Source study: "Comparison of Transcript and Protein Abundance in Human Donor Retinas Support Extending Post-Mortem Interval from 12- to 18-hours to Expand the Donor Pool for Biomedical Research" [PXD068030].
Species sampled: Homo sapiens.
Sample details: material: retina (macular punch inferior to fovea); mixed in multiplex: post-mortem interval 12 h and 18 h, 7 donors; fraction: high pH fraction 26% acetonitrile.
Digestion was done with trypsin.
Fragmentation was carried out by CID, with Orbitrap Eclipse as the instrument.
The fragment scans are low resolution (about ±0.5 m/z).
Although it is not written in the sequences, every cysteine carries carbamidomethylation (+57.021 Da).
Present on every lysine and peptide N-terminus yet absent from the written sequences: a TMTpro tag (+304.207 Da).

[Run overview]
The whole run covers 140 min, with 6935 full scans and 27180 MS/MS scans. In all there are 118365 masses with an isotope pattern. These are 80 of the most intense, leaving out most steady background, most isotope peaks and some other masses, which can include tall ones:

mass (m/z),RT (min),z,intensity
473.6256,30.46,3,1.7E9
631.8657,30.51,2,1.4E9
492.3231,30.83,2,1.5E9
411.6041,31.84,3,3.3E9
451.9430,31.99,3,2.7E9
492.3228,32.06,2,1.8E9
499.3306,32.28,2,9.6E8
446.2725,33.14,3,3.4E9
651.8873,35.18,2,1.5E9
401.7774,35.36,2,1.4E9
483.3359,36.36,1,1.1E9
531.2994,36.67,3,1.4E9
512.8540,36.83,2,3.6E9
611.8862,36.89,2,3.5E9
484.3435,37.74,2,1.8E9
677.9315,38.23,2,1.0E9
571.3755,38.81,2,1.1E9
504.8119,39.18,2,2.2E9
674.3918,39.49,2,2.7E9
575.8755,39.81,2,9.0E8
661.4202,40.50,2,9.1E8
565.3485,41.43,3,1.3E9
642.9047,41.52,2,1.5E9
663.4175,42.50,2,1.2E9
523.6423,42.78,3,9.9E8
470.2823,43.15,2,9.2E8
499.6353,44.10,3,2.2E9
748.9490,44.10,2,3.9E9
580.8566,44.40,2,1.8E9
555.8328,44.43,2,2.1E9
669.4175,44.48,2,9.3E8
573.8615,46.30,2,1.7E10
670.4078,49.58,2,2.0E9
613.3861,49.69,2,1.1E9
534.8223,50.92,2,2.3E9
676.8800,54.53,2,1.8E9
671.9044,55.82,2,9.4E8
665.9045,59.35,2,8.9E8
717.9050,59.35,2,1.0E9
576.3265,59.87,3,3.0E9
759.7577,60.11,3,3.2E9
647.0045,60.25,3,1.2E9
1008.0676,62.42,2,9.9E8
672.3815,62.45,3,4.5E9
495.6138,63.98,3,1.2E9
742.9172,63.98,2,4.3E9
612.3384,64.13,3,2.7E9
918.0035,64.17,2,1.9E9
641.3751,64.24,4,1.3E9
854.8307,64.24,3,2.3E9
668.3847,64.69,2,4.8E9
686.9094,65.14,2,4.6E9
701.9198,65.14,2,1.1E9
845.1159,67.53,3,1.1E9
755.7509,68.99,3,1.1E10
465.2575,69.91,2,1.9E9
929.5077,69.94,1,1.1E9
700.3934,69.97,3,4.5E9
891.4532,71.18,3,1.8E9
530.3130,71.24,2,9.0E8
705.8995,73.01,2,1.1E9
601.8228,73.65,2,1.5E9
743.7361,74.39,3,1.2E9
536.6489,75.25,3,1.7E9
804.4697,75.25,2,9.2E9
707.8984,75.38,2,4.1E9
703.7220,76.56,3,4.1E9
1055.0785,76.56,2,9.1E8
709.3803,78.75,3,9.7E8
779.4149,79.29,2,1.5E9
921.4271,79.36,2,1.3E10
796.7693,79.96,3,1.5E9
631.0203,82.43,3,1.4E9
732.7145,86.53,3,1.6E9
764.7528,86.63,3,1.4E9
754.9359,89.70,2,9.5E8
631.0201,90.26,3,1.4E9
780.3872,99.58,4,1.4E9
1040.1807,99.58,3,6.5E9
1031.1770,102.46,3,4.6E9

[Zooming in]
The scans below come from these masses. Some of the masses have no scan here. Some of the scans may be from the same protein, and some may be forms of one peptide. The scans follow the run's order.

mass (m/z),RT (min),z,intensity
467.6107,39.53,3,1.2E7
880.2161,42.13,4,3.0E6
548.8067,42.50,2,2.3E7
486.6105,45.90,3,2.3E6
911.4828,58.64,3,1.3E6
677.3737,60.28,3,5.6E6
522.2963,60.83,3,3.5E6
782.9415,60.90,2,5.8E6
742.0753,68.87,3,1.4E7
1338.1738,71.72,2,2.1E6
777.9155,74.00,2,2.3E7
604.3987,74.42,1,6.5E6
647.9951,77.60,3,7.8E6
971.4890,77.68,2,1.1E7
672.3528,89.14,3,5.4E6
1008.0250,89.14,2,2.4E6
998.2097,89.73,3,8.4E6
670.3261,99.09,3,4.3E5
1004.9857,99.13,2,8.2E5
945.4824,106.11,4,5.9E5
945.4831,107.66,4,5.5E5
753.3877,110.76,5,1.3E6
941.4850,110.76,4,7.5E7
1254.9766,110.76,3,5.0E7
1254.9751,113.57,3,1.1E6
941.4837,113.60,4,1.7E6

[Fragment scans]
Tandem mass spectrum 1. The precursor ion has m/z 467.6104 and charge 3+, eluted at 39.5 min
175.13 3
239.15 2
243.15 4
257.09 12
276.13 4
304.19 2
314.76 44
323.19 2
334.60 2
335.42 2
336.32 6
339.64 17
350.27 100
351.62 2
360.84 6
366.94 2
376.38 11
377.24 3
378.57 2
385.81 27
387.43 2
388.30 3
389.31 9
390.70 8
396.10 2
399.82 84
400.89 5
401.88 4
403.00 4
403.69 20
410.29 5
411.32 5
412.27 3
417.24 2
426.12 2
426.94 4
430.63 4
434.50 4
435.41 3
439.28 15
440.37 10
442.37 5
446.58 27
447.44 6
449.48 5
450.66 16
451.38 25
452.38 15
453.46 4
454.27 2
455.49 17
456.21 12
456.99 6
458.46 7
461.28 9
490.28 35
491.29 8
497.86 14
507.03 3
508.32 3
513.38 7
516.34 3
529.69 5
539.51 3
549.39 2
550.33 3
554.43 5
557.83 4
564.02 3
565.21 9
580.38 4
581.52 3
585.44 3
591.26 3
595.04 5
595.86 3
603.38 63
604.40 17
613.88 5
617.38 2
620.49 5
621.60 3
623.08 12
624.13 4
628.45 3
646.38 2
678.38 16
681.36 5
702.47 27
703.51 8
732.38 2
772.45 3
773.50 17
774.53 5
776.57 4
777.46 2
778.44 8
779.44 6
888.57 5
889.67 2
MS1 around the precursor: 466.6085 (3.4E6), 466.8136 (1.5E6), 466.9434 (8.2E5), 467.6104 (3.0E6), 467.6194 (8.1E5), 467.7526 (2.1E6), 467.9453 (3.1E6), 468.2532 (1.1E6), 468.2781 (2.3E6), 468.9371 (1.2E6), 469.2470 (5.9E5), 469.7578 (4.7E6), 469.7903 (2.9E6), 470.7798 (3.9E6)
Ranked matches:
  AHDAVLTLTR: 99%
From: Retinal guanylyl cyclase 1 (GUCY2D, Q02846)
Fragment ions:
m/z 175.13: y1
m/z 257.09: b2(2+)
m/z 276.13: y2
m/z 314.76: b3(2+)
m/z 350.27: b4(2+)
m/z 376.38: b1
m/z 377.24: b1 iso1
m/z 389.31: y3
m/z 390.70: b5-18(2+)
m/z 399.82: b5(2+)
m/z 456.21: b6(2+)
m/z 490.28: y4
m/z 491.29: y4 iso1
m/z 497.86: b7-18(2+)
m/z 603.38: y5
m/z 604.40: y5 iso1
m/z 628.45: b3
m/z 681.36: b4-18
m/z 702.47: y6
m/z 703.51: y6 iso1
m/z 773.50: y7
m/z 774.53: y7 iso1
m/z 888.57: y8
m/z 889.67: y8 iso1

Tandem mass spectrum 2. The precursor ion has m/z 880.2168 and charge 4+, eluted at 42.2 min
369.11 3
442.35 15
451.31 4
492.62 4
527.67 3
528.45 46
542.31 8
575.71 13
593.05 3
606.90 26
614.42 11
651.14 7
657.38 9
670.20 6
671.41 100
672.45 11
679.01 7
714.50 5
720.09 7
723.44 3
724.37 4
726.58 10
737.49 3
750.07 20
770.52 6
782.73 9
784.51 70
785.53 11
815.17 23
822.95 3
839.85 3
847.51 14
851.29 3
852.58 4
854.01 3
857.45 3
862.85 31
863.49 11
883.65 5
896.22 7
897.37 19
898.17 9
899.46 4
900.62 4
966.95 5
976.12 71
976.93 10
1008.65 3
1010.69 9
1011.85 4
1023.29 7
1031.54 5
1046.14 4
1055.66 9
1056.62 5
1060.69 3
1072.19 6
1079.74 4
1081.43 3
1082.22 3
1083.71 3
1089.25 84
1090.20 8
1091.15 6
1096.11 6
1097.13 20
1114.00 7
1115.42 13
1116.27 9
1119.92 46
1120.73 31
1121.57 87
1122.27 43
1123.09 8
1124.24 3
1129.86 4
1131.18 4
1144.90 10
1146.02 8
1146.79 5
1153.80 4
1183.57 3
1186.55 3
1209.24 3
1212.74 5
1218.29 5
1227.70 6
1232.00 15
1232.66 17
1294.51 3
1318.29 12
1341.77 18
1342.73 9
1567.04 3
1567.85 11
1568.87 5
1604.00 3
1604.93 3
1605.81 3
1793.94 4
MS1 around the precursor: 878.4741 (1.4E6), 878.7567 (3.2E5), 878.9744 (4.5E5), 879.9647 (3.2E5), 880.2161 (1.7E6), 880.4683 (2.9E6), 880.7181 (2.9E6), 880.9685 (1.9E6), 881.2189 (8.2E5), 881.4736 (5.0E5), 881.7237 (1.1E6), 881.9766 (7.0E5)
Ranked matches:
  KSCVEEPEPEPEAAEGDGDKK: 99%
From: Hepatoma-derived growth factor (HDGF, P51858)
Fragment ions:
m/z 442.35: y2(2+)
m/z 451.31: y1
m/z 528.45: y4(2+)
m/z 542.31: b4(2+)
m/z 575.71: y11(3+)
m/z 606.90: b5(2+)
m/z 614.42: y6(2+)
m/z 671.41: b6(2+)
m/z 679.01: y7(2+)
m/z 714.50: y8(2+)
m/z 726.58: y15(3+)
m/z 737.49: b1
m/z 750.07: y9(2+)
m/z 784.51: b8(2+)
m/z 862.85: y11(2+)
m/z 883.65: y2
m/z 897.37: b10(2+)
m/z 976.12: y13(2+)
m/z 1010.69: b12(2+)
m/z 1046.14: b13(2+)
m/z 1055.66: y4
m/z 1056.62: y4 iso1
m/z 1083.71: b4
m/z 1089.25: y15(2+)
m/z 1212.74: b5
m/z 1218.29: y17(2+)
m/z 1227.70: y6
m/z 1232.00: b17(2+)
m/z 1318.29: b19(2+)
m/z 1341.77: b6
m/z 1342.73: b6 iso1
m/z 1567.85: b8
m/z 1568.87: b8 iso1
m/z 1793.94: b10

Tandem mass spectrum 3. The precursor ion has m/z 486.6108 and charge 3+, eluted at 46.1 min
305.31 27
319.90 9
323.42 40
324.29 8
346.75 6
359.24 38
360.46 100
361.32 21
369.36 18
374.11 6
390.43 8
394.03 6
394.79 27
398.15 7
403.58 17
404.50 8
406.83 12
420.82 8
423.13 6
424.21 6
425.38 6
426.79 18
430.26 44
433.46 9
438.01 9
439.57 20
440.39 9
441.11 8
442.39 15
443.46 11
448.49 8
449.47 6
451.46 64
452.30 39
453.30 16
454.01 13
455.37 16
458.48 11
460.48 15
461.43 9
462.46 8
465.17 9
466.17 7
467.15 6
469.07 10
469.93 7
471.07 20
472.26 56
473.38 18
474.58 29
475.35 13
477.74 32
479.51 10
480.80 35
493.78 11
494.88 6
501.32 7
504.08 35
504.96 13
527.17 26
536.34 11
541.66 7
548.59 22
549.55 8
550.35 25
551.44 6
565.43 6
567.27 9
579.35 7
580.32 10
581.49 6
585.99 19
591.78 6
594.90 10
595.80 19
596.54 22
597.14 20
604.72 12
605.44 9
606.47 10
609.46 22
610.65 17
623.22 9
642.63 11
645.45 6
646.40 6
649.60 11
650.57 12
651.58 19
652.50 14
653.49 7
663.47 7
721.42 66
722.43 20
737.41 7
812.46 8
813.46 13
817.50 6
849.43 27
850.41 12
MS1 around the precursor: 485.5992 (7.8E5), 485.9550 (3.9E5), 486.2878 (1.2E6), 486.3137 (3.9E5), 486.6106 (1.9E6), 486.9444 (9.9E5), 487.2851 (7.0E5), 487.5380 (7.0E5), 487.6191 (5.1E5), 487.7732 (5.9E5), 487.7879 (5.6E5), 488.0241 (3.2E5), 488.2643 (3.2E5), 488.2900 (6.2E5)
Ranked matches:
  FPGDQHIAIR: 99%
From: Retinal guanylyl cyclase 1 (GUCY2D, Q02846)
Fragment ions:
m/z 305.31: y5(2+)
m/z 359.24: y3
m/z 369.36: y6(2+)
m/z 426.79: y7(2+)
m/z 472.26: y4
m/z 473.38: y4 iso1
m/z 480.80: parent-18(3+)
m/z 493.78: b6(2+)
m/z 504.08: y9(2+)
m/z 550.35: b7(2+)
m/z 585.99: b8(2+)
m/z 609.46: y5
m/z 721.42: b4
m/z 722.43: b4 iso1
m/z 737.41: y6
m/z 849.43: b5
m/z 850.41: b5 iso1

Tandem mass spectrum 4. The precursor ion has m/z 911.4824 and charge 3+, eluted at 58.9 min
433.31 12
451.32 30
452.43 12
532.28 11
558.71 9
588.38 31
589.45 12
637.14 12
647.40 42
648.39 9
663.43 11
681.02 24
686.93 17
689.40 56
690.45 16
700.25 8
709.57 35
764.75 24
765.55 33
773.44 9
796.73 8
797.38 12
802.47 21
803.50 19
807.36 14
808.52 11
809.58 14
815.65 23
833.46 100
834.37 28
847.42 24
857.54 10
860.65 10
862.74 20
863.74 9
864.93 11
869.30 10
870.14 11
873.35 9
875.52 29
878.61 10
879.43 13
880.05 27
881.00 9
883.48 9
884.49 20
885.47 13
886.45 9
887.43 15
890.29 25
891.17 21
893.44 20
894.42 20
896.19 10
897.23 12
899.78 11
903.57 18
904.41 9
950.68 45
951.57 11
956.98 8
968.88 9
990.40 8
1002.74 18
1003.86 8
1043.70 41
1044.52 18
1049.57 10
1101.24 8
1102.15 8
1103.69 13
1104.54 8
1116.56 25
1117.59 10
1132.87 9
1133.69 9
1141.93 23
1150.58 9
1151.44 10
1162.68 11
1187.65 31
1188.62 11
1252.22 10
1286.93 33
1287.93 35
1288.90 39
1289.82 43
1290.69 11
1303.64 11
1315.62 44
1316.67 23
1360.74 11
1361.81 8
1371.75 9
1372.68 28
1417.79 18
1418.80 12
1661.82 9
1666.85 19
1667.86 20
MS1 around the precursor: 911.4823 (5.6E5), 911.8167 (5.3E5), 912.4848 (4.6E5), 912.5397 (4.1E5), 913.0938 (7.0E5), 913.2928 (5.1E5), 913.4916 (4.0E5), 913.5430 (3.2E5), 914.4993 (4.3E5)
Ranked matches:
  QVDGEPWAQGPCTVTITHK: 99%
From: Diacylglycerol kinase epsilon (DGKE, P52429)
Fragment ions:
m/z 433.31: b1
m/z 451.32: y1
m/z 452.43: y1 iso1
m/z 532.28: b2
m/z 588.38: y2
m/z 589.45: y2 iso1
m/z 647.40: b3
m/z 648.39: b3 iso1
m/z 681.02: y9(2+)
m/z 686.93: b10(2+)
m/z 689.40: y3
m/z 690.45: y3 iso1
m/z 709.57: y10(2+)
m/z 773.44: y11(2+)
m/z 802.47: y4
m/z 815.65: b12(2+)
m/z 833.46: b5
m/z 834.37: b5 iso1
m/z 903.57: y5
m/z 904.41: y5 iso1
m/z 950.68: y14(2+)
m/z 956.98: b15-18(2+)
m/z 1002.74: y6
m/z 1003.86: y6 iso1
m/z 1043.70: y16(2+)
m/z 1101.24: y17(2+)
m/z 1103.69: y7
m/z 1104.54: y7 iso1
m/z 1116.56: b7
m/z 1117.59: b7 iso1
m/z 1150.58: y18(2+)
m/z 1187.65: b8
m/z 1188.62: b8 iso1
m/z 1315.62: b9
m/z 1316.67: b9 iso1
m/z 1360.74: y9
m/z 1361.81: y9 iso1
m/z 1372.68: b10
m/z 1417.79: y10
m/z 1418.80: y10 iso1

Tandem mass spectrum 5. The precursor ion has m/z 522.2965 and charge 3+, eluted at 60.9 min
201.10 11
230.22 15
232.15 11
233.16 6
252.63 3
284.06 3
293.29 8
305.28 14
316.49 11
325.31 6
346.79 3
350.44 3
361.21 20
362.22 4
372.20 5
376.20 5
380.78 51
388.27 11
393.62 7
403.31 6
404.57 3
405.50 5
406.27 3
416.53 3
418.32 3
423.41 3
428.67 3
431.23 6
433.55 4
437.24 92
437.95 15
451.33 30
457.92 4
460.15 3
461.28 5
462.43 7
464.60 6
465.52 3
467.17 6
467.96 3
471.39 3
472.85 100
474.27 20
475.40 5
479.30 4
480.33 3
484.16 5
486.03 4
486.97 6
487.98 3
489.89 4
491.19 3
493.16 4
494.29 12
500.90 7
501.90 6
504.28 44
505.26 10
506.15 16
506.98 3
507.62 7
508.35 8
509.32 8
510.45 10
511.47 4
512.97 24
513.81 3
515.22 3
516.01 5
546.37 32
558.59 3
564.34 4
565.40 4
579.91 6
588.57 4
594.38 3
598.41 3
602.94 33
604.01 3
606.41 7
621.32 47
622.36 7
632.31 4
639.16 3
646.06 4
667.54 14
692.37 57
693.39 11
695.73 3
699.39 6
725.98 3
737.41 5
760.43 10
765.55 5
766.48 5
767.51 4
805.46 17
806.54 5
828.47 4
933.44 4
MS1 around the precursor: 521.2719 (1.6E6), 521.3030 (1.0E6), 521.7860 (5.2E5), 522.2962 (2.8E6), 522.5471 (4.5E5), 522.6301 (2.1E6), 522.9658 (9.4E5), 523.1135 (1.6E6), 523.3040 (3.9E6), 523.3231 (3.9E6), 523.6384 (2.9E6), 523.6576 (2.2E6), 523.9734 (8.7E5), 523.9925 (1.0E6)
Ranked matches:
  AQQQLAFLEGR: 99%
From: Coiled-coil and C2 domain-containing protein 1A (CC2D1A, Q6P1N0)
Fragment ions:
m/z 232.15: y2
m/z 361.21: y3
m/z 362.22: y3 iso1
m/z 376.20: b1
m/z 380.78: b4(2+)
m/z 437.24: b5(2+)
m/z 472.85: b6(2+)
m/z 474.27: y4
m/z 475.40: y4 iso1
m/z 504.28: b2
m/z 505.26: b2 iso1
m/z 546.37: b7(2+)
m/z 602.94: b8(2+)
m/z 621.32: y5
m/z 622.36: y5 iso1
m/z 632.31: b3
m/z 667.54: b9(2+)
m/z 692.37: y6
m/z 693.39: y6 iso1
m/z 760.43: b4
m/z 805.46: y7
m/z 806.54: y7 iso1
m/z 933.44: y8

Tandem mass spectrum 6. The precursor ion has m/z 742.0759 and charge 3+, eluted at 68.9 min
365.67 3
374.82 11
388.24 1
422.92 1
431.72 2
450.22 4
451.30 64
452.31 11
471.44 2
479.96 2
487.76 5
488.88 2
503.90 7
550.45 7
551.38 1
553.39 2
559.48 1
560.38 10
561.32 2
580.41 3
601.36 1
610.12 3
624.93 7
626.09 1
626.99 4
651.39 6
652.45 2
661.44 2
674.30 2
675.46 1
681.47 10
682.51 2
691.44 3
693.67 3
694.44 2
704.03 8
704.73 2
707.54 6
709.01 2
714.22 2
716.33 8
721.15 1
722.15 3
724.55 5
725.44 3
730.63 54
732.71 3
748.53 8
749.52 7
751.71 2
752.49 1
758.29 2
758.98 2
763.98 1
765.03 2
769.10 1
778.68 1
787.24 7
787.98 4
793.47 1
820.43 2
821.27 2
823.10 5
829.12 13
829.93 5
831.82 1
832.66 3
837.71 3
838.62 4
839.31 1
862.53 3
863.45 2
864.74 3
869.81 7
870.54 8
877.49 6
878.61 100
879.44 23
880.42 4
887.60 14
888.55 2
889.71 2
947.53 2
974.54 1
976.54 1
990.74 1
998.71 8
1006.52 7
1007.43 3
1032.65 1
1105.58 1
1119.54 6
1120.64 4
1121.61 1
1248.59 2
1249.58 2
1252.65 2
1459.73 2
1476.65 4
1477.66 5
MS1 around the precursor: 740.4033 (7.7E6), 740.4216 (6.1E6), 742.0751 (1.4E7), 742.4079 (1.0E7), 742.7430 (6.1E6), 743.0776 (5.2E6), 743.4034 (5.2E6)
Ranked matches:
  SEGLWEIENNPTVK: 99%
From: Hepatoma-derived growth factor (HDGF, P51858)
Fragment ions:
m/z 374.82: y4(2+)
m/z 451.30: y1
m/z 452.31: y1 iso1
m/z 550.45: y2
m/z 551.38: y2 iso1
m/z 553.39: y7(2+)
m/z 560.38: b7(2+) or b3-18
m/z 624.93: b8(2+)
m/z 651.39: y3
m/z 652.45: y3 iso1
m/z 691.44: b4
m/z 748.53: y4
m/z 829.12: b12-18(2+)
m/z 862.53: y5
m/z 863.45: y5 iso1
m/z 877.49: b5
m/z 878.61: b13-18(2+)
m/z 887.60: b13(2+)
m/z 1006.52: b6
m/z 1007.43: b6 iso1
m/z 1105.58: y7
m/z 1119.54: b7
m/z 1120.64: b7 iso1
m/z 1248.59: b8
m/z 1249.58: b8 iso1
m/z 1476.65: b10

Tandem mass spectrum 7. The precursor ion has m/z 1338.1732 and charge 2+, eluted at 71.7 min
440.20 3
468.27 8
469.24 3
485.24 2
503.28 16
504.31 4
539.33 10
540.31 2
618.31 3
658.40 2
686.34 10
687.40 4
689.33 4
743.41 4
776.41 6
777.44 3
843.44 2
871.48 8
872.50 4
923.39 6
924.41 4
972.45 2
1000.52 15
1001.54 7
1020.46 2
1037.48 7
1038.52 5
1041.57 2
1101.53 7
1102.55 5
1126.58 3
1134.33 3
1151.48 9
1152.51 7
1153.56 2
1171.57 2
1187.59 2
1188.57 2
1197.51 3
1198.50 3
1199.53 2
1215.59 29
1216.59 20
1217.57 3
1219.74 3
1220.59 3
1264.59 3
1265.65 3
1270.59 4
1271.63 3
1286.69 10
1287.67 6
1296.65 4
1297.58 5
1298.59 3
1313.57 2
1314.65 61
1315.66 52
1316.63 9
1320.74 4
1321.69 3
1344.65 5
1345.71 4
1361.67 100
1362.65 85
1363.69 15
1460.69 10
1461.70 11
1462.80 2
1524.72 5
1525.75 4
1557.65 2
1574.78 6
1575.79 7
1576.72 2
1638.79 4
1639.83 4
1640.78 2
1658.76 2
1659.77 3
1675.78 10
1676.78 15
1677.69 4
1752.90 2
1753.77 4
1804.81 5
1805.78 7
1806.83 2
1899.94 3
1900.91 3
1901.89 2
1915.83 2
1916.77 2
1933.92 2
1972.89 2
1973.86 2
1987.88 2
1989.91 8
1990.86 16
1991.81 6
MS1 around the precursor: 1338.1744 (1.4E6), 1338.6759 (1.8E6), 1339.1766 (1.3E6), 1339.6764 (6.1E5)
Ranked matches:
  YAFGQETNVPLNNFSADQVTR: 99%
From: NADH dehydrogenase [ubiquinone] 1 alpha subcomplex subunit 2 (NDUFA2, O43678)
Fragment ions:
m/z 440.20: a1
m/z 468.27: b1
m/z 469.24: b1 iso1
m/z 485.24: y4-18
m/z 503.28: y4
m/z 504.31: y4 iso1
m/z 539.33: b2
m/z 540.31: b2 iso1
m/z 618.31: y5
m/z 658.40: a3
m/z 686.34: b3
m/z 687.40: b3 iso1
m/z 689.33: y6
m/z 743.41: b4
m/z 776.41: y7
m/z 777.44: y7 iso1
m/z 843.44: a5
m/z 871.48: b5
m/z 872.50: b5 iso1
m/z 923.39: y8
m/z 924.41: y8 iso1
m/z 972.45: a6
m/z 1000.52: b6
m/z 1001.54: b6 iso1
m/z 1020.46: y9-17
m/z 1037.48: y9
m/z 1038.52: y9 iso1
m/z 1101.53: b7
m/z 1102.55: b7 iso1
m/z 1151.48: y10
m/z 1152.51: y10 iso1
m/z 1187.59: a8
m/z 1197.51: b8-18
m/z 1198.50: b8-17
m/z 1199.53: b8-17 iso1
m/z 1215.59: b8
m/z 1216.59: b8 iso1
m/z 1264.59: y11
m/z 1286.69: a9
m/z 1296.65: b9-18
m/z 1297.58: b9-17
m/z 1298.59: b9-17 iso1
m/z 1314.65: b9
m/z 1315.66: b9 iso1
m/z 1344.65: y12-17
m/z 1345.71: y12-17 iso1
m/z 1361.67: y12
m/z 1362.65: y12 iso1
m/z 1460.69: y13
m/z 1461.70: y13 iso1
m/z 1524.72: b11
m/z 1525.75: b11 iso1
m/z 1574.78: y14
m/z 1575.79: y14 iso1
m/z 1638.79: b12
m/z 1639.83: b12 iso1
m/z 1658.76: y15-17
m/z 1675.78: y15
m/z 1752.90: b13
m/z 1804.81: y16
m/z 1805.78: y16 iso1
m/z 1899.94: b14
m/z 1900.91: b14 iso1
m/z 1972.89: y18-17
m/z 1973.86: y18-17 iso1
m/z 1989.91: y18

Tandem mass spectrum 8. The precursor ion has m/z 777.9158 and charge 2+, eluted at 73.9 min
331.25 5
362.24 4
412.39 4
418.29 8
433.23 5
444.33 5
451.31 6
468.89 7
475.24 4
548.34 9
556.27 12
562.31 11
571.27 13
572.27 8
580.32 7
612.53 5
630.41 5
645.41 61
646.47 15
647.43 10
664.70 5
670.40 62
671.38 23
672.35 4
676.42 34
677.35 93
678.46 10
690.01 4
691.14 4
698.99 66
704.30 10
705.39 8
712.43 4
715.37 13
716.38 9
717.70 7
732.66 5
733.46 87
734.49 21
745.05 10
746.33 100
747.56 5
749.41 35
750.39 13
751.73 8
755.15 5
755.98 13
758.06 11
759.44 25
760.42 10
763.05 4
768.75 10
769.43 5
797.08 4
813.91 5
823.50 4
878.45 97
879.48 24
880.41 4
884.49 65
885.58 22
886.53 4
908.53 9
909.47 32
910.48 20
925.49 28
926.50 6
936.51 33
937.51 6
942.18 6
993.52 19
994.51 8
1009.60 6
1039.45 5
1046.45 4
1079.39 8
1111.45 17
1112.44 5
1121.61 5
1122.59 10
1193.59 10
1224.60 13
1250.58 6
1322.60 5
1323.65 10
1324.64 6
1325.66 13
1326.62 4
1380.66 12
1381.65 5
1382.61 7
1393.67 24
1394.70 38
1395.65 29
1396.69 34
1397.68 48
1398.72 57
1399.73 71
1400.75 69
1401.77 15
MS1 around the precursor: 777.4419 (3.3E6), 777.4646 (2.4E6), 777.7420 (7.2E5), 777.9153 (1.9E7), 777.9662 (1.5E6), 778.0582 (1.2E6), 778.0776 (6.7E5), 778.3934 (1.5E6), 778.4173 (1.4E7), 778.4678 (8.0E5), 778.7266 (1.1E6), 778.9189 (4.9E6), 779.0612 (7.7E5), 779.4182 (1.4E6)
Ranked matches:
  GAEDTFWLVGR: 90%
From: Retinal guanylyl cyclase 1 (GUCY2D, Q02846)
Fragment ions:
m/z 331.25: y3
m/z 362.24: b1
m/z 433.23: b2
m/z 444.33: y4
m/z 562.31: b3
m/z 630.41: y5
m/z 677.35: b4
m/z 678.46: b4 iso1
m/z 768.75: parent-18(2+)
m/z 878.45: y7
m/z 879.48: y7 iso1
m/z 925.49: b6
m/z 926.50: b6 iso1
m/z 993.52: y8
m/z 994.51: y8 iso1
m/z 1111.45: b7
m/z 1112.44: b7 iso1
m/z 1122.59: y9
m/z 1193.59: y10
m/z 1224.60: b8
m/z 1323.65: b9
m/z 1324.64: b9 iso1
m/z 1380.66: b10
m/z 1381.65: b10 iso1

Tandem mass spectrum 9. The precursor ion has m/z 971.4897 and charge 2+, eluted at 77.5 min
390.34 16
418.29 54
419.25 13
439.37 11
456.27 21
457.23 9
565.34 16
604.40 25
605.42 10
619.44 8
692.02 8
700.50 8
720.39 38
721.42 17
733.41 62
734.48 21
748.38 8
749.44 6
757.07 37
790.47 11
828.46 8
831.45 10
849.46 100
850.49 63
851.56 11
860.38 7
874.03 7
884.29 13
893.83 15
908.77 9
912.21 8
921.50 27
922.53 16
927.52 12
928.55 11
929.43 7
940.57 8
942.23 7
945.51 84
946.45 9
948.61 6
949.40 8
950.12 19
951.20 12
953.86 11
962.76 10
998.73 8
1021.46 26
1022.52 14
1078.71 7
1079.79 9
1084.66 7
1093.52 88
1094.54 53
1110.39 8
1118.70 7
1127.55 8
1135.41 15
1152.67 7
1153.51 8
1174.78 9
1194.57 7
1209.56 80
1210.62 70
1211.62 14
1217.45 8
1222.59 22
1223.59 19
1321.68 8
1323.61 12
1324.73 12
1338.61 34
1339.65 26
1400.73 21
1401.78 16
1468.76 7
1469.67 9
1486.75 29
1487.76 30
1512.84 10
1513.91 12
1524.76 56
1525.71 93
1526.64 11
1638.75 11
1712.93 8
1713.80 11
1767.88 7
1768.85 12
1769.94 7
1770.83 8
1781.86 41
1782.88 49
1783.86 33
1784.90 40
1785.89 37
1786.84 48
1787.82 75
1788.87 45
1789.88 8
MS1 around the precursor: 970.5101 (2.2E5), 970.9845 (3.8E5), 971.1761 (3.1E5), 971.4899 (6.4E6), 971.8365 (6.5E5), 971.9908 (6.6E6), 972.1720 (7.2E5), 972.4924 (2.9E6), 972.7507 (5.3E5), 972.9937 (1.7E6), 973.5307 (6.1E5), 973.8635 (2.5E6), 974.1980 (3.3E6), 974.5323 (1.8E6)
Ranked matches:
  LWEGMGDETYPLAR: 99%
From: Diacylglycerol kinase epsilon (DGKE, P52429)
Fragment ions:
m/z 390.34: a1
m/z 418.29: b1
m/z 419.25: b1 iso1
m/z 439.37: y4-17
m/z 456.27: y4
m/z 457.23: y4 iso1
m/z 604.40: b2
m/z 619.44: y5
m/z 720.39: y6
m/z 721.42: y6 iso1
m/z 733.41: b3
m/z 734.48: b3 iso1
m/z 790.47: b4
m/z 831.45: y7-18
m/z 849.46: y7
m/z 850.49: y7 iso1
m/z 921.50: b5
m/z 922.53: b5 iso1
m/z 962.76: parent-18(2+)
m/z 1021.46: y9
m/z 1022.52: y9 iso1
m/z 1093.52: b7
m/z 1094.54: b7 iso1
m/z 1152.67: y10
m/z 1194.57: a8
m/z 1209.56: y11
m/z 1210.62: y11 iso1
m/z 1222.59: b8
m/z 1223.59: b8 iso1
m/z 1323.61: b9
m/z 1324.73: b9 iso1
m/z 1338.61: y12
m/z 1339.65: y12 iso1
m/z 1468.76: b10-18
m/z 1486.75: b10
m/z 1487.76: b10 iso1
m/z 1524.76: y13
m/z 1767.88: b13

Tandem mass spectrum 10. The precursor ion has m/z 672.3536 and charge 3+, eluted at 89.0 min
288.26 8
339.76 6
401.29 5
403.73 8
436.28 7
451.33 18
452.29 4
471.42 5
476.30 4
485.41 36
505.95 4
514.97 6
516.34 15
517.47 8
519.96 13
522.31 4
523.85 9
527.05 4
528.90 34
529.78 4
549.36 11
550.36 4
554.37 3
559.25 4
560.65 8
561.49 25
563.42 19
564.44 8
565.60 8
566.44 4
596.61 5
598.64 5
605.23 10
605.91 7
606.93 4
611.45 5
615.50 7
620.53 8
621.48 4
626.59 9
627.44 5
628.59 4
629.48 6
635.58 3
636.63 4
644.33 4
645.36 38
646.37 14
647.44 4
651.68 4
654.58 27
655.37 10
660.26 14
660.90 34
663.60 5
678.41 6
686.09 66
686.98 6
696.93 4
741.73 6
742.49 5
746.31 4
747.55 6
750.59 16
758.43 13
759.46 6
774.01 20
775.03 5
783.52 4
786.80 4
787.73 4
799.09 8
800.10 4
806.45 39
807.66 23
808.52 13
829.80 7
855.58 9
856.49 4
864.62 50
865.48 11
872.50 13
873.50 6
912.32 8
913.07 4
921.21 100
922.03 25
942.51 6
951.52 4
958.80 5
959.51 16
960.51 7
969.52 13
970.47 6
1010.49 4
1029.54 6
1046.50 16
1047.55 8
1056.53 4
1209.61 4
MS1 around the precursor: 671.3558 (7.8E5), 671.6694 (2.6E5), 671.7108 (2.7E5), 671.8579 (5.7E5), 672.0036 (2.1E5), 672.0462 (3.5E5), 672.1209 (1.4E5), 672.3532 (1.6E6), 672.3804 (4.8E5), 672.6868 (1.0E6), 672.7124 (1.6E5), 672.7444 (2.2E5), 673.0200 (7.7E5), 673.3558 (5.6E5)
Ranked matches:
  MLEQYSSNLEDLIR: 99%
From: Retinal guanylyl cyclase 1 (GUCY2D, Q02846) (or a close relative)
Fragment ions:
m/z 288.26: y2
m/z 401.29: y3
m/z 436.28: b1
m/z 485.41: b5(2+)
m/z 516.34: y4
m/z 523.85: y9(2+)
m/z 528.90: b6(2+)
m/z 549.36: b2
m/z 550.36: b2 iso1
m/z 563.42: b7-18(2+)
m/z 605.23: y10(2+)
m/z 645.36: y5
m/z 646.37: y5 iso1
m/z 678.41: b3
m/z 686.09: b9(2+)
m/z 750.59: b10(2+)
m/z 758.43: y6
m/z 759.46: y6 iso1
m/z 806.45: b4
m/z 855.58: b12-18(2+)
m/z 864.62: b12(2+)
m/z 872.50: y7
m/z 873.50: y7 iso1
m/z 921.21: b13(2+)
m/z 951.52: b5-18
m/z 959.51: y8
m/z 960.51: y8 iso1
m/z 969.52: b5
m/z 970.47: b5 iso1
m/z 1046.50: y9
m/z 1047.55: y9 iso1
m/z 1056.53: b6
m/z 1209.61: y10

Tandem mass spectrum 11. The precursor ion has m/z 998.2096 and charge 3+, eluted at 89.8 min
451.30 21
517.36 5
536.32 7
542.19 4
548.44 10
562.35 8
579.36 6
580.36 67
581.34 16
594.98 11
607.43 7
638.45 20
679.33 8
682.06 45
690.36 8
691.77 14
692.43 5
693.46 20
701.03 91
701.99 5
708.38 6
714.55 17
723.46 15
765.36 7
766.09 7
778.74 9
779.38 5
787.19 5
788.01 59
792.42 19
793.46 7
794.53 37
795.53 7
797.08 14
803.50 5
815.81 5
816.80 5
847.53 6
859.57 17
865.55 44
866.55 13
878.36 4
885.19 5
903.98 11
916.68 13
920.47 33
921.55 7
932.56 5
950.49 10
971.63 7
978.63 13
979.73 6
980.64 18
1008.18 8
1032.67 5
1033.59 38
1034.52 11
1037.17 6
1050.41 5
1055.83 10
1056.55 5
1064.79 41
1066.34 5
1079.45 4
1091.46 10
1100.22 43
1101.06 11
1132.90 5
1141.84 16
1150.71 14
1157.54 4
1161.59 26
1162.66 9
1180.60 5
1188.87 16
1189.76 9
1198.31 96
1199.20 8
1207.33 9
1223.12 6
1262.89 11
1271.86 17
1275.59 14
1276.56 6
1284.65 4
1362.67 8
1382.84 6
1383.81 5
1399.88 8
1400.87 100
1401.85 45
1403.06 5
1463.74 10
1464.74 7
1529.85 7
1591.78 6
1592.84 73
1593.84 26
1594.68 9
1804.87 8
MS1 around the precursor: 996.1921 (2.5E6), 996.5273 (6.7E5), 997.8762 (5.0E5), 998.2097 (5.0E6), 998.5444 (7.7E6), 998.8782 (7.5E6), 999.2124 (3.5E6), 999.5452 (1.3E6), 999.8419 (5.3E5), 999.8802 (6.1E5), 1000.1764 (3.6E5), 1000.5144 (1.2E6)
Ranked matches:
  DQMLQIQNSTEPDPLLATLEK: 99%
From: Serine/threonine-protein phosphatase 6 regulatory subunit 3 (PPP6R3, Q5H9R7)
Fragment ions:
m/z 451.30: y1
m/z 548.44: b2
m/z 562.35: y2-18
m/z 580.36: y2
m/z 581.34: y2 iso1
m/z 594.98: y8(2+)
m/z 638.45: b8(2+)
m/z 679.33: b3
m/z 682.06: b9(2+)
m/z 693.46: y3
m/z 701.03: y10(2+)
m/z 723.46: b10-18(2+)
m/z 765.36: y11(2+)
m/z 788.01: b11-18(2+)
m/z 792.42: b4
m/z 793.46: b4 iso1
m/z 794.53: y4
m/z 795.53: y4 iso1
m/z 797.08: b11(2+)
m/z 847.53: y5-18
m/z 859.57: y13(2+)
m/z 865.55: y5
m/z 866.55: y5 iso1
m/z 916.68: y14(2+)
m/z 920.47: b5
m/z 921.55: b5 iso1
m/z 971.63: y15-18(2+)
m/z 978.63: y6
m/z 979.73: y6 iso1
m/z 980.64: y15(2+)
m/z 1008.18: b15(2+)
m/z 1033.59: b6
m/z 1034.52: b6 iso1
m/z 1037.17: y16(2+)
m/z 1055.83: b16-18(2+)
m/z 1064.79: b16(2+)
m/z 1100.22: b17(2+)
m/z 1141.84: b18-18(2+)
m/z 1150.71: b18(2+)
m/z 1161.59: b7
m/z 1162.66: b7 iso1
m/z 1188.87: y8
m/z 1189.76: y8 iso1
m/z 1198.31: b19-18(2+)
m/z 1207.33: b19(2+)
m/z 1223.12: y19(2+)
m/z 1262.89: b20-18(2+)
m/z 1271.86: b20(2+)
m/z 1275.59: b8
m/z 1276.56: b8 iso1
m/z 1362.67: b9
m/z 1382.84: y10-18
m/z 1400.87: y10
m/z 1401.85: y10 iso1
m/z 1463.74: b10
m/z 1464.74: b10 iso1
m/z 1529.85: y11
m/z 1592.84: b11
m/z 1593.84: b11 iso1
m/z 1804.87: b13

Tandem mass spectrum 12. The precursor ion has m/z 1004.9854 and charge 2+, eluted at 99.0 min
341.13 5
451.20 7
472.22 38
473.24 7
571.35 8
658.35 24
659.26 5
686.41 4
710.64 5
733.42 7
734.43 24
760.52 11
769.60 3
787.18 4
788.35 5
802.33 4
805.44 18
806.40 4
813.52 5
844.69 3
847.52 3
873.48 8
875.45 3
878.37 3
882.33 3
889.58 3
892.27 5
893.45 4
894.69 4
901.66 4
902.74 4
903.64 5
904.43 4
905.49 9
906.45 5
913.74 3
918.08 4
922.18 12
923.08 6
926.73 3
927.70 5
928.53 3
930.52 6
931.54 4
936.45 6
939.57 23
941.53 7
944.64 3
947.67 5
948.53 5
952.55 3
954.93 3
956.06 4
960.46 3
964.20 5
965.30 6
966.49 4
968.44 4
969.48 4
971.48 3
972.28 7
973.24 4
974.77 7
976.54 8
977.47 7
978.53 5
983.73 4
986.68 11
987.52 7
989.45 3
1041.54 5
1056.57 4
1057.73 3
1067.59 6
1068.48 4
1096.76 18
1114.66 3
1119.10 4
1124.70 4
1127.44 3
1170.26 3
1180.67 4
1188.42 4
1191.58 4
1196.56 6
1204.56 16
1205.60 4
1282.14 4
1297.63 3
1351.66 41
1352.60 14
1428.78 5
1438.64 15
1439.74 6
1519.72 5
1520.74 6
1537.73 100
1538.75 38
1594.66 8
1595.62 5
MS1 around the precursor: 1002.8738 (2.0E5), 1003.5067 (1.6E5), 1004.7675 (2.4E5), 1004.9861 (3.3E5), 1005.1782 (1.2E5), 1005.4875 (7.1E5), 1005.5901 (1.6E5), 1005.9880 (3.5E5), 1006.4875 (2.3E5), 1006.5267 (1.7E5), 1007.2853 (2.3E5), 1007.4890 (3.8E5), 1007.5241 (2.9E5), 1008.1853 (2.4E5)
Ranked matches:
  EFTMNNYFSVGPDAL: 99%
From: Diacylglycerol kinase epsilon (DGKE, P52429)
Fragment ions:
m/z 472.22: y5
m/z 473.24: y5 iso1
m/z 571.35: y6
m/z 658.35: y7
m/z 659.26: y7 iso1
m/z 805.44: y8
m/z 806.40: y8 iso1
m/z 813.52: b4
m/z 968.44: y9
m/z 1041.54: b6
m/z 1196.56: y11
m/z 1204.56: b7
m/z 1205.60: b7 iso1
m/z 1351.66: b8
m/z 1352.60: b8 iso1
m/z 1438.64: b9
m/z 1439.74: b9 iso1
m/z 1519.72: b10-18
m/z 1520.74: b10-17
m/z 1537.73: b10
m/z 1538.75: b10 iso1
m/z 1594.66: b11
m/z 1595.62: b11 iso1

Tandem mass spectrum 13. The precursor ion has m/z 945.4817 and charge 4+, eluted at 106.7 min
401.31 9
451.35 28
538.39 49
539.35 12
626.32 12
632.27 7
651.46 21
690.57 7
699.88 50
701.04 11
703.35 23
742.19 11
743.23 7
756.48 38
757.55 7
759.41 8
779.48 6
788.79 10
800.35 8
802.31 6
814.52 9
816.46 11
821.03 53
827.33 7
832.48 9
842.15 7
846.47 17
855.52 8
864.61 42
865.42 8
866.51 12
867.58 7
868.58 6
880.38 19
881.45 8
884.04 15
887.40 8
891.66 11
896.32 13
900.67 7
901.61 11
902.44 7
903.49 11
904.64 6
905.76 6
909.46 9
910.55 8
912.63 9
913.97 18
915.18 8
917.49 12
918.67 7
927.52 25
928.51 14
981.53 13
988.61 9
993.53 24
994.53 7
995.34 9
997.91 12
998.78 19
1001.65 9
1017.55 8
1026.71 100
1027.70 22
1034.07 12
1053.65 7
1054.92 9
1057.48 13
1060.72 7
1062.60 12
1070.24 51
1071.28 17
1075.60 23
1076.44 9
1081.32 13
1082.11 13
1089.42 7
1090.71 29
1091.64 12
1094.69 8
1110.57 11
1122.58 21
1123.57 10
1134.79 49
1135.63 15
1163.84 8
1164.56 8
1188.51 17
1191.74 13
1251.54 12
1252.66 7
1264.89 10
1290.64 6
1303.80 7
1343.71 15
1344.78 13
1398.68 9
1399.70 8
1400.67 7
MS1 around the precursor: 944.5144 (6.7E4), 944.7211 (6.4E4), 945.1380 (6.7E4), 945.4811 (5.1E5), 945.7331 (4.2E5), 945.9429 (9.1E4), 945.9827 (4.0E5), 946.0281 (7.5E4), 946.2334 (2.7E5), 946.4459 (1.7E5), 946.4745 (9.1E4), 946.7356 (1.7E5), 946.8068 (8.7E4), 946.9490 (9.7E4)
Ranked matches:
  TTDEELEEM(ox)LESGNPAIFTSGIIDSQISK: 99%
From: Syntaxin-3 (STX3, Q13277)
Fragment ions:
m/z 451.35: y1
m/z 538.39: y2
m/z 539.35: y2 iso1
m/z 651.46: y3
m/z 699.88: b9(2+)
m/z 756.48: b10(2+)
m/z 779.48: y4
m/z 821.03: b11(2+)
m/z 864.61: b12(2+)
m/z 866.51: y5
m/z 867.58: y5 iso1
m/z 880.38: b5
m/z 881.45: b5 iso1
m/z 981.53: y6
m/z 993.53: b6
m/z 994.53: b6 iso1
m/z 1017.55: y17-18(2+)
m/z 1026.71: y17(2+)
m/z 1034.07: b16(2+)
m/z 1070.24: y18(2+)
m/z 1090.71: b17(2+)
m/z 1094.69: y7
m/z 1122.58: b7
m/z 1123.57: b7 iso1
m/z 1134.79: y19(2+)
m/z 1251.54: b8
m/z 1252.66: b8 iso1
m/z 1264.89: y21(2+) or y9
m/z 1398.68: b9

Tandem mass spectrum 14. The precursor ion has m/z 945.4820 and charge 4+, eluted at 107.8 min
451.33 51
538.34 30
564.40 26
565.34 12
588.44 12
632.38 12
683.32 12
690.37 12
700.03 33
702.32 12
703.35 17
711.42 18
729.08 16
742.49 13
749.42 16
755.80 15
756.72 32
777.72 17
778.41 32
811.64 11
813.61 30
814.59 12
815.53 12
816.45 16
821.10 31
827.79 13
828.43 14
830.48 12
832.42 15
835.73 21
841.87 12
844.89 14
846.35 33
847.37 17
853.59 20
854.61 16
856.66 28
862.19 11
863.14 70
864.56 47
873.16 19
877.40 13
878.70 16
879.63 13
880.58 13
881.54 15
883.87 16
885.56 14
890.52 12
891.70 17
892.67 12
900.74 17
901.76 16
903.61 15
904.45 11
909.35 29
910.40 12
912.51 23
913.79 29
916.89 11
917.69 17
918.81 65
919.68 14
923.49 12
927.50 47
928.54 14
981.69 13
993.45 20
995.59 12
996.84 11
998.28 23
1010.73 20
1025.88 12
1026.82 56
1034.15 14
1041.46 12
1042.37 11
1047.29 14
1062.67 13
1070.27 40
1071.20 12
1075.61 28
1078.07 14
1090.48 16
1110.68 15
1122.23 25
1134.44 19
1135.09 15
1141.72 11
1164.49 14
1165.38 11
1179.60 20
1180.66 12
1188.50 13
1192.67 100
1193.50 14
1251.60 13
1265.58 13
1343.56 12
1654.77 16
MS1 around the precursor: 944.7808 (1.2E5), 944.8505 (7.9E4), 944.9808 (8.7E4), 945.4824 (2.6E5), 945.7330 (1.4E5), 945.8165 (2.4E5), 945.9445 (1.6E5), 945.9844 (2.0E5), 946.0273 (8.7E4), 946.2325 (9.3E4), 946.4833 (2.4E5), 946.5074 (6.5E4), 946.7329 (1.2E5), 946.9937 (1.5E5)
Same precursor as scan 13. Recurring here: scan 13's b12(2+), b16(2+), b17(2+), y1, y2, y6, y17(2+) and y18(2+).
Ranked matches:
  TTDEELEEM(ox)LESGNPAIFTSGIIDSQISK: 90%
From: Syntaxin-3 (STX3, Q13277)
Fragment ions:
m/z 451.33: y1
m/z 538.34: y2
m/z 700.03: b9(2+)
m/z 821.10: b11(2+)
m/z 864.56: b12(2+)
m/z 981.69: y6
m/z 993.45: b6
m/z 1026.82: y17(2+)
m/z 1034.15: b16(2+)
m/z 1070.27: y18(2+)
m/z 1090.48: b17(2+)
m/z 1251.60: b8

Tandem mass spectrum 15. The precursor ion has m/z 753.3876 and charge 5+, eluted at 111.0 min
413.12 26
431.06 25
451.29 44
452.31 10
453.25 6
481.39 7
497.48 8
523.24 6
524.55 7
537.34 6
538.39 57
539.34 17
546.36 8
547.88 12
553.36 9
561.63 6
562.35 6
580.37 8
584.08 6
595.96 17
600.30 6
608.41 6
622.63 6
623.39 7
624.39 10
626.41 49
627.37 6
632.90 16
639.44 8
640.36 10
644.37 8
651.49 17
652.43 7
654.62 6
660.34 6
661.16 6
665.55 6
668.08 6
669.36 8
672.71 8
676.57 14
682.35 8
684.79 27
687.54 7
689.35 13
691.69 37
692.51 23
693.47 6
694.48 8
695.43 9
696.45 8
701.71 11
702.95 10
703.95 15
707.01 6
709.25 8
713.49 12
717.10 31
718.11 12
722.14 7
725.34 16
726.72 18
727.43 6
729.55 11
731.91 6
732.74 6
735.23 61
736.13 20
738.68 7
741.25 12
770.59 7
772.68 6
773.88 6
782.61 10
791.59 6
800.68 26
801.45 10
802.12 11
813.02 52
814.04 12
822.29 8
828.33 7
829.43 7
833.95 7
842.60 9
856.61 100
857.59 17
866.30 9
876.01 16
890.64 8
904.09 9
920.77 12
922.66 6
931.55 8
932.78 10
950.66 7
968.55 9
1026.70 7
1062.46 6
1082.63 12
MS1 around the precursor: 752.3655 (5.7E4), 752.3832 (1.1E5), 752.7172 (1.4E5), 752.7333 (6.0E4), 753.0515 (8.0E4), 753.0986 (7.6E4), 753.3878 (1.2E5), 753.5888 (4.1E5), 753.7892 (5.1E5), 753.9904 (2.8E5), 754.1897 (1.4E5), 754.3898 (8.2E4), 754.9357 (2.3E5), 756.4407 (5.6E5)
Against scan 13, this peptide measures about 16.00 Da lighter. Shared peaks include scan 13's y1, y2 and y3. Shifted by that mass, divided by the ion's charge: that scan's b11(2+) to 813.02, b12(2+) to 856.61, b17(2+) to 1082.63.
Ranked matches:
  TTDEELEEMLESGNPAIFTSGIIDSQISK: 90%
From: Syntaxin-3 (STX3, Q13277)
Fragment ions:
m/z 451.29: y1
m/z 452.31: y1 iso1
m/z 538.39: y2
m/z 539.34: y2 iso1
m/z 626.41: b8(2+)
m/z 651.49: y3
m/z 652.43: y3 iso1
m/z 676.57: y10(2+)
m/z 800.68: y12(2+)
m/z 813.02: b11(2+)
m/z 856.61: b12(2+)
m/z 1082.63: b17(2+)

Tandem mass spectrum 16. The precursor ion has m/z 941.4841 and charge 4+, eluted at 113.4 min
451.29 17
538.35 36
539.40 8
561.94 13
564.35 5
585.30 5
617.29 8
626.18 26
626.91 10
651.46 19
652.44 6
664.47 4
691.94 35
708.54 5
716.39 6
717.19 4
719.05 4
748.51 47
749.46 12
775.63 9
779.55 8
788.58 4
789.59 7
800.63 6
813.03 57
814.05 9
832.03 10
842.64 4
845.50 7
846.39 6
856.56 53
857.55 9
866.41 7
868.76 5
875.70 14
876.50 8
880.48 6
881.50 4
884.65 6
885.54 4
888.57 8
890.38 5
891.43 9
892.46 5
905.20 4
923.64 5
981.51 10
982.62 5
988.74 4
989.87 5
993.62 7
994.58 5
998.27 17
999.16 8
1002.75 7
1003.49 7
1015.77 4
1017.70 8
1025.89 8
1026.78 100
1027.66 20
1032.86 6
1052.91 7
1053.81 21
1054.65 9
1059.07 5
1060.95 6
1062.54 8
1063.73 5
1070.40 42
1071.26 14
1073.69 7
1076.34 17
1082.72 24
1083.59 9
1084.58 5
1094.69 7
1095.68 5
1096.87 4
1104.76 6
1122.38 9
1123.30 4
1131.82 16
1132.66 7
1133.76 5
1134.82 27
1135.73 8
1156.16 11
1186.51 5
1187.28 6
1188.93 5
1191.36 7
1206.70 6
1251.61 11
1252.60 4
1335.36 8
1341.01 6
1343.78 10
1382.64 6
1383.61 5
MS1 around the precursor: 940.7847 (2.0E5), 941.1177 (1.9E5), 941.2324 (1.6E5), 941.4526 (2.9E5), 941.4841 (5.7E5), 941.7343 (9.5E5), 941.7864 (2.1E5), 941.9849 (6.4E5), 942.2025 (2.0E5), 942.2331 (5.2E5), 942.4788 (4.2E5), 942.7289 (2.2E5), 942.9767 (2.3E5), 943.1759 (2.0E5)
Same neutral mass as scan 15, at another charge, but 2 min later. The peaks in common include scan 15's b11(2+), b12(2+), b17(2+), y1, y2 and y3.
Ranked matches:
  TTDEELEEMLESGNPAIFTSGIIDSQISK: 99%
From: Syntaxin-3 (STX3, Q13277)
Fragment ions:
m/z 451.29: y1
m/z 538.35: y2
m/z 539.40: y2 iso1
m/z 561.94: b7(2+)
m/z 651.46: y3
m/z 652.44: y3 iso1
m/z 691.94: b9(2+)
m/z 748.51: b10(2+)
m/z 779.55: y4
m/z 813.03: b11(2+)
m/z 856.56: b12(2+)
m/z 880.48: b5
m/z 881.50: b5 iso1
m/z 981.51: y6
m/z 982.62: y6 iso1
m/z 993.62: b6
m/z 994.58: b6 iso1
m/z 998.27: y16(2+)
m/z 1026.78: y17(2+)
m/z 1070.40: y18(2+)
m/z 1082.72: b17(2+)
m/z 1094.69: y7
m/z 1095.68: y7 iso1
m/z 1134.82: y19(2+)
m/z 1156.16: b18(2+)
m/z 1251.61: b8
m/z 1252.60: b8 iso1
m/z 1382.64: b9
m/z 1383.61: b9 iso1

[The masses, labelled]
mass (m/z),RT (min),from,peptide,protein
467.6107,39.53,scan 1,AHDAVLTLTR,GUCY2D
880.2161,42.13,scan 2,KSCVEEPEPEPEAAEGDGDKK,HDGF
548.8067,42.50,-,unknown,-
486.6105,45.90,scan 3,FPGDQHIAIR,GUCY2D
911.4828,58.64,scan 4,QVDGEPWAQGPCTVTITHK,DGKE
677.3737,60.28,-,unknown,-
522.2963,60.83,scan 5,AQQQLAFLEGR,CC2D1A
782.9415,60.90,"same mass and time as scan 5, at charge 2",AQQQLAFLEGR,CC2D1A
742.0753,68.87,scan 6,SEGLWEIENNPTVK,HDGF
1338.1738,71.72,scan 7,YAFGQETNVPLNNFSADQVTR,NDUFA2
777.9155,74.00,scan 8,GAEDTFWLVGR,GUCY2D
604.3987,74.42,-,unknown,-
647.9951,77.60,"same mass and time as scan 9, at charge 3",LWEGMGDETYPLAR,DGKE
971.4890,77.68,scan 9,LWEGMGDETYPLAR,DGKE
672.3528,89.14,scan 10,MLEQYSSNLEDLIR,GUCY2D (or a close relative)
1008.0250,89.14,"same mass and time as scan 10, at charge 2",MLEQYSSNLEDLIR,GUCY2D (or a close relative)
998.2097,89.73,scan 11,DQMLQIQNSTEPDPLLATLEK,PPP6R3
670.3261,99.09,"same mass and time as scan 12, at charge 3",EFTMNNYFSVGPDAL,DGKE
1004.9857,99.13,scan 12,EFTMNNYFSVGPDAL,DGKE
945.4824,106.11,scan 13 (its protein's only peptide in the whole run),TTDEELEEM(ox)LESGNPAIFTSGIIDSQISK,STX3 (rests on one peptide)
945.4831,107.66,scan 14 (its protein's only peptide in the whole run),TTDEELEEM(ox)LESGNPAIFTSGIIDSQISK,STX3 (rests on one peptide)
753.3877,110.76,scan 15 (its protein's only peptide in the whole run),TTDEELEEMLESGNPAIFTSGIIDSQISK,STX3 (rests on one peptide)
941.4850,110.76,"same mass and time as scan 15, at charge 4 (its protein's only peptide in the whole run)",TTDEELEEMLESGNPAIFTSGIIDSQISK,STX3 (rests on one peptide)
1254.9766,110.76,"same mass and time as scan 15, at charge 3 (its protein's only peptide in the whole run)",TTDEELEEMLESGNPAIFTSGIIDSQISK,STX3 (rests on one peptide)
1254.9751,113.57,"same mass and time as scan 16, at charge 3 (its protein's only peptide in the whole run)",TTDEELEEMLESGNPAIFTSGIIDSQISK,STX3 (rests on one peptide)
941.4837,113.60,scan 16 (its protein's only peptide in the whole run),TTDEELEEMLESGNPAIFTSGIIDSQISK,STX3 (rests on one peptide)

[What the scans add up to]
- Scans 1, 3, 8 and 10: 4 peptides of Retinal guanylyl cyclase 1 (GUCY2D, Q02846). These scans cover residues 304-313, 565-574, 823-836 and 1049-1059 of its 1103 residues. 1 of the peptides could also come from a close relative.
- Scans 2 and 6: 2 peptides of Hepatoma-derived growth factor (HDGF, P51858). These scans cover residues 83-96 and 106-126 of its 240 residues.
- Scans 4, 9 and 12: 3 peptides of Diacylglycerol kinase epsilon (DGKE, P52429). These scans cover residues 367-381, 458-471 and 519-537 of its 567 residues.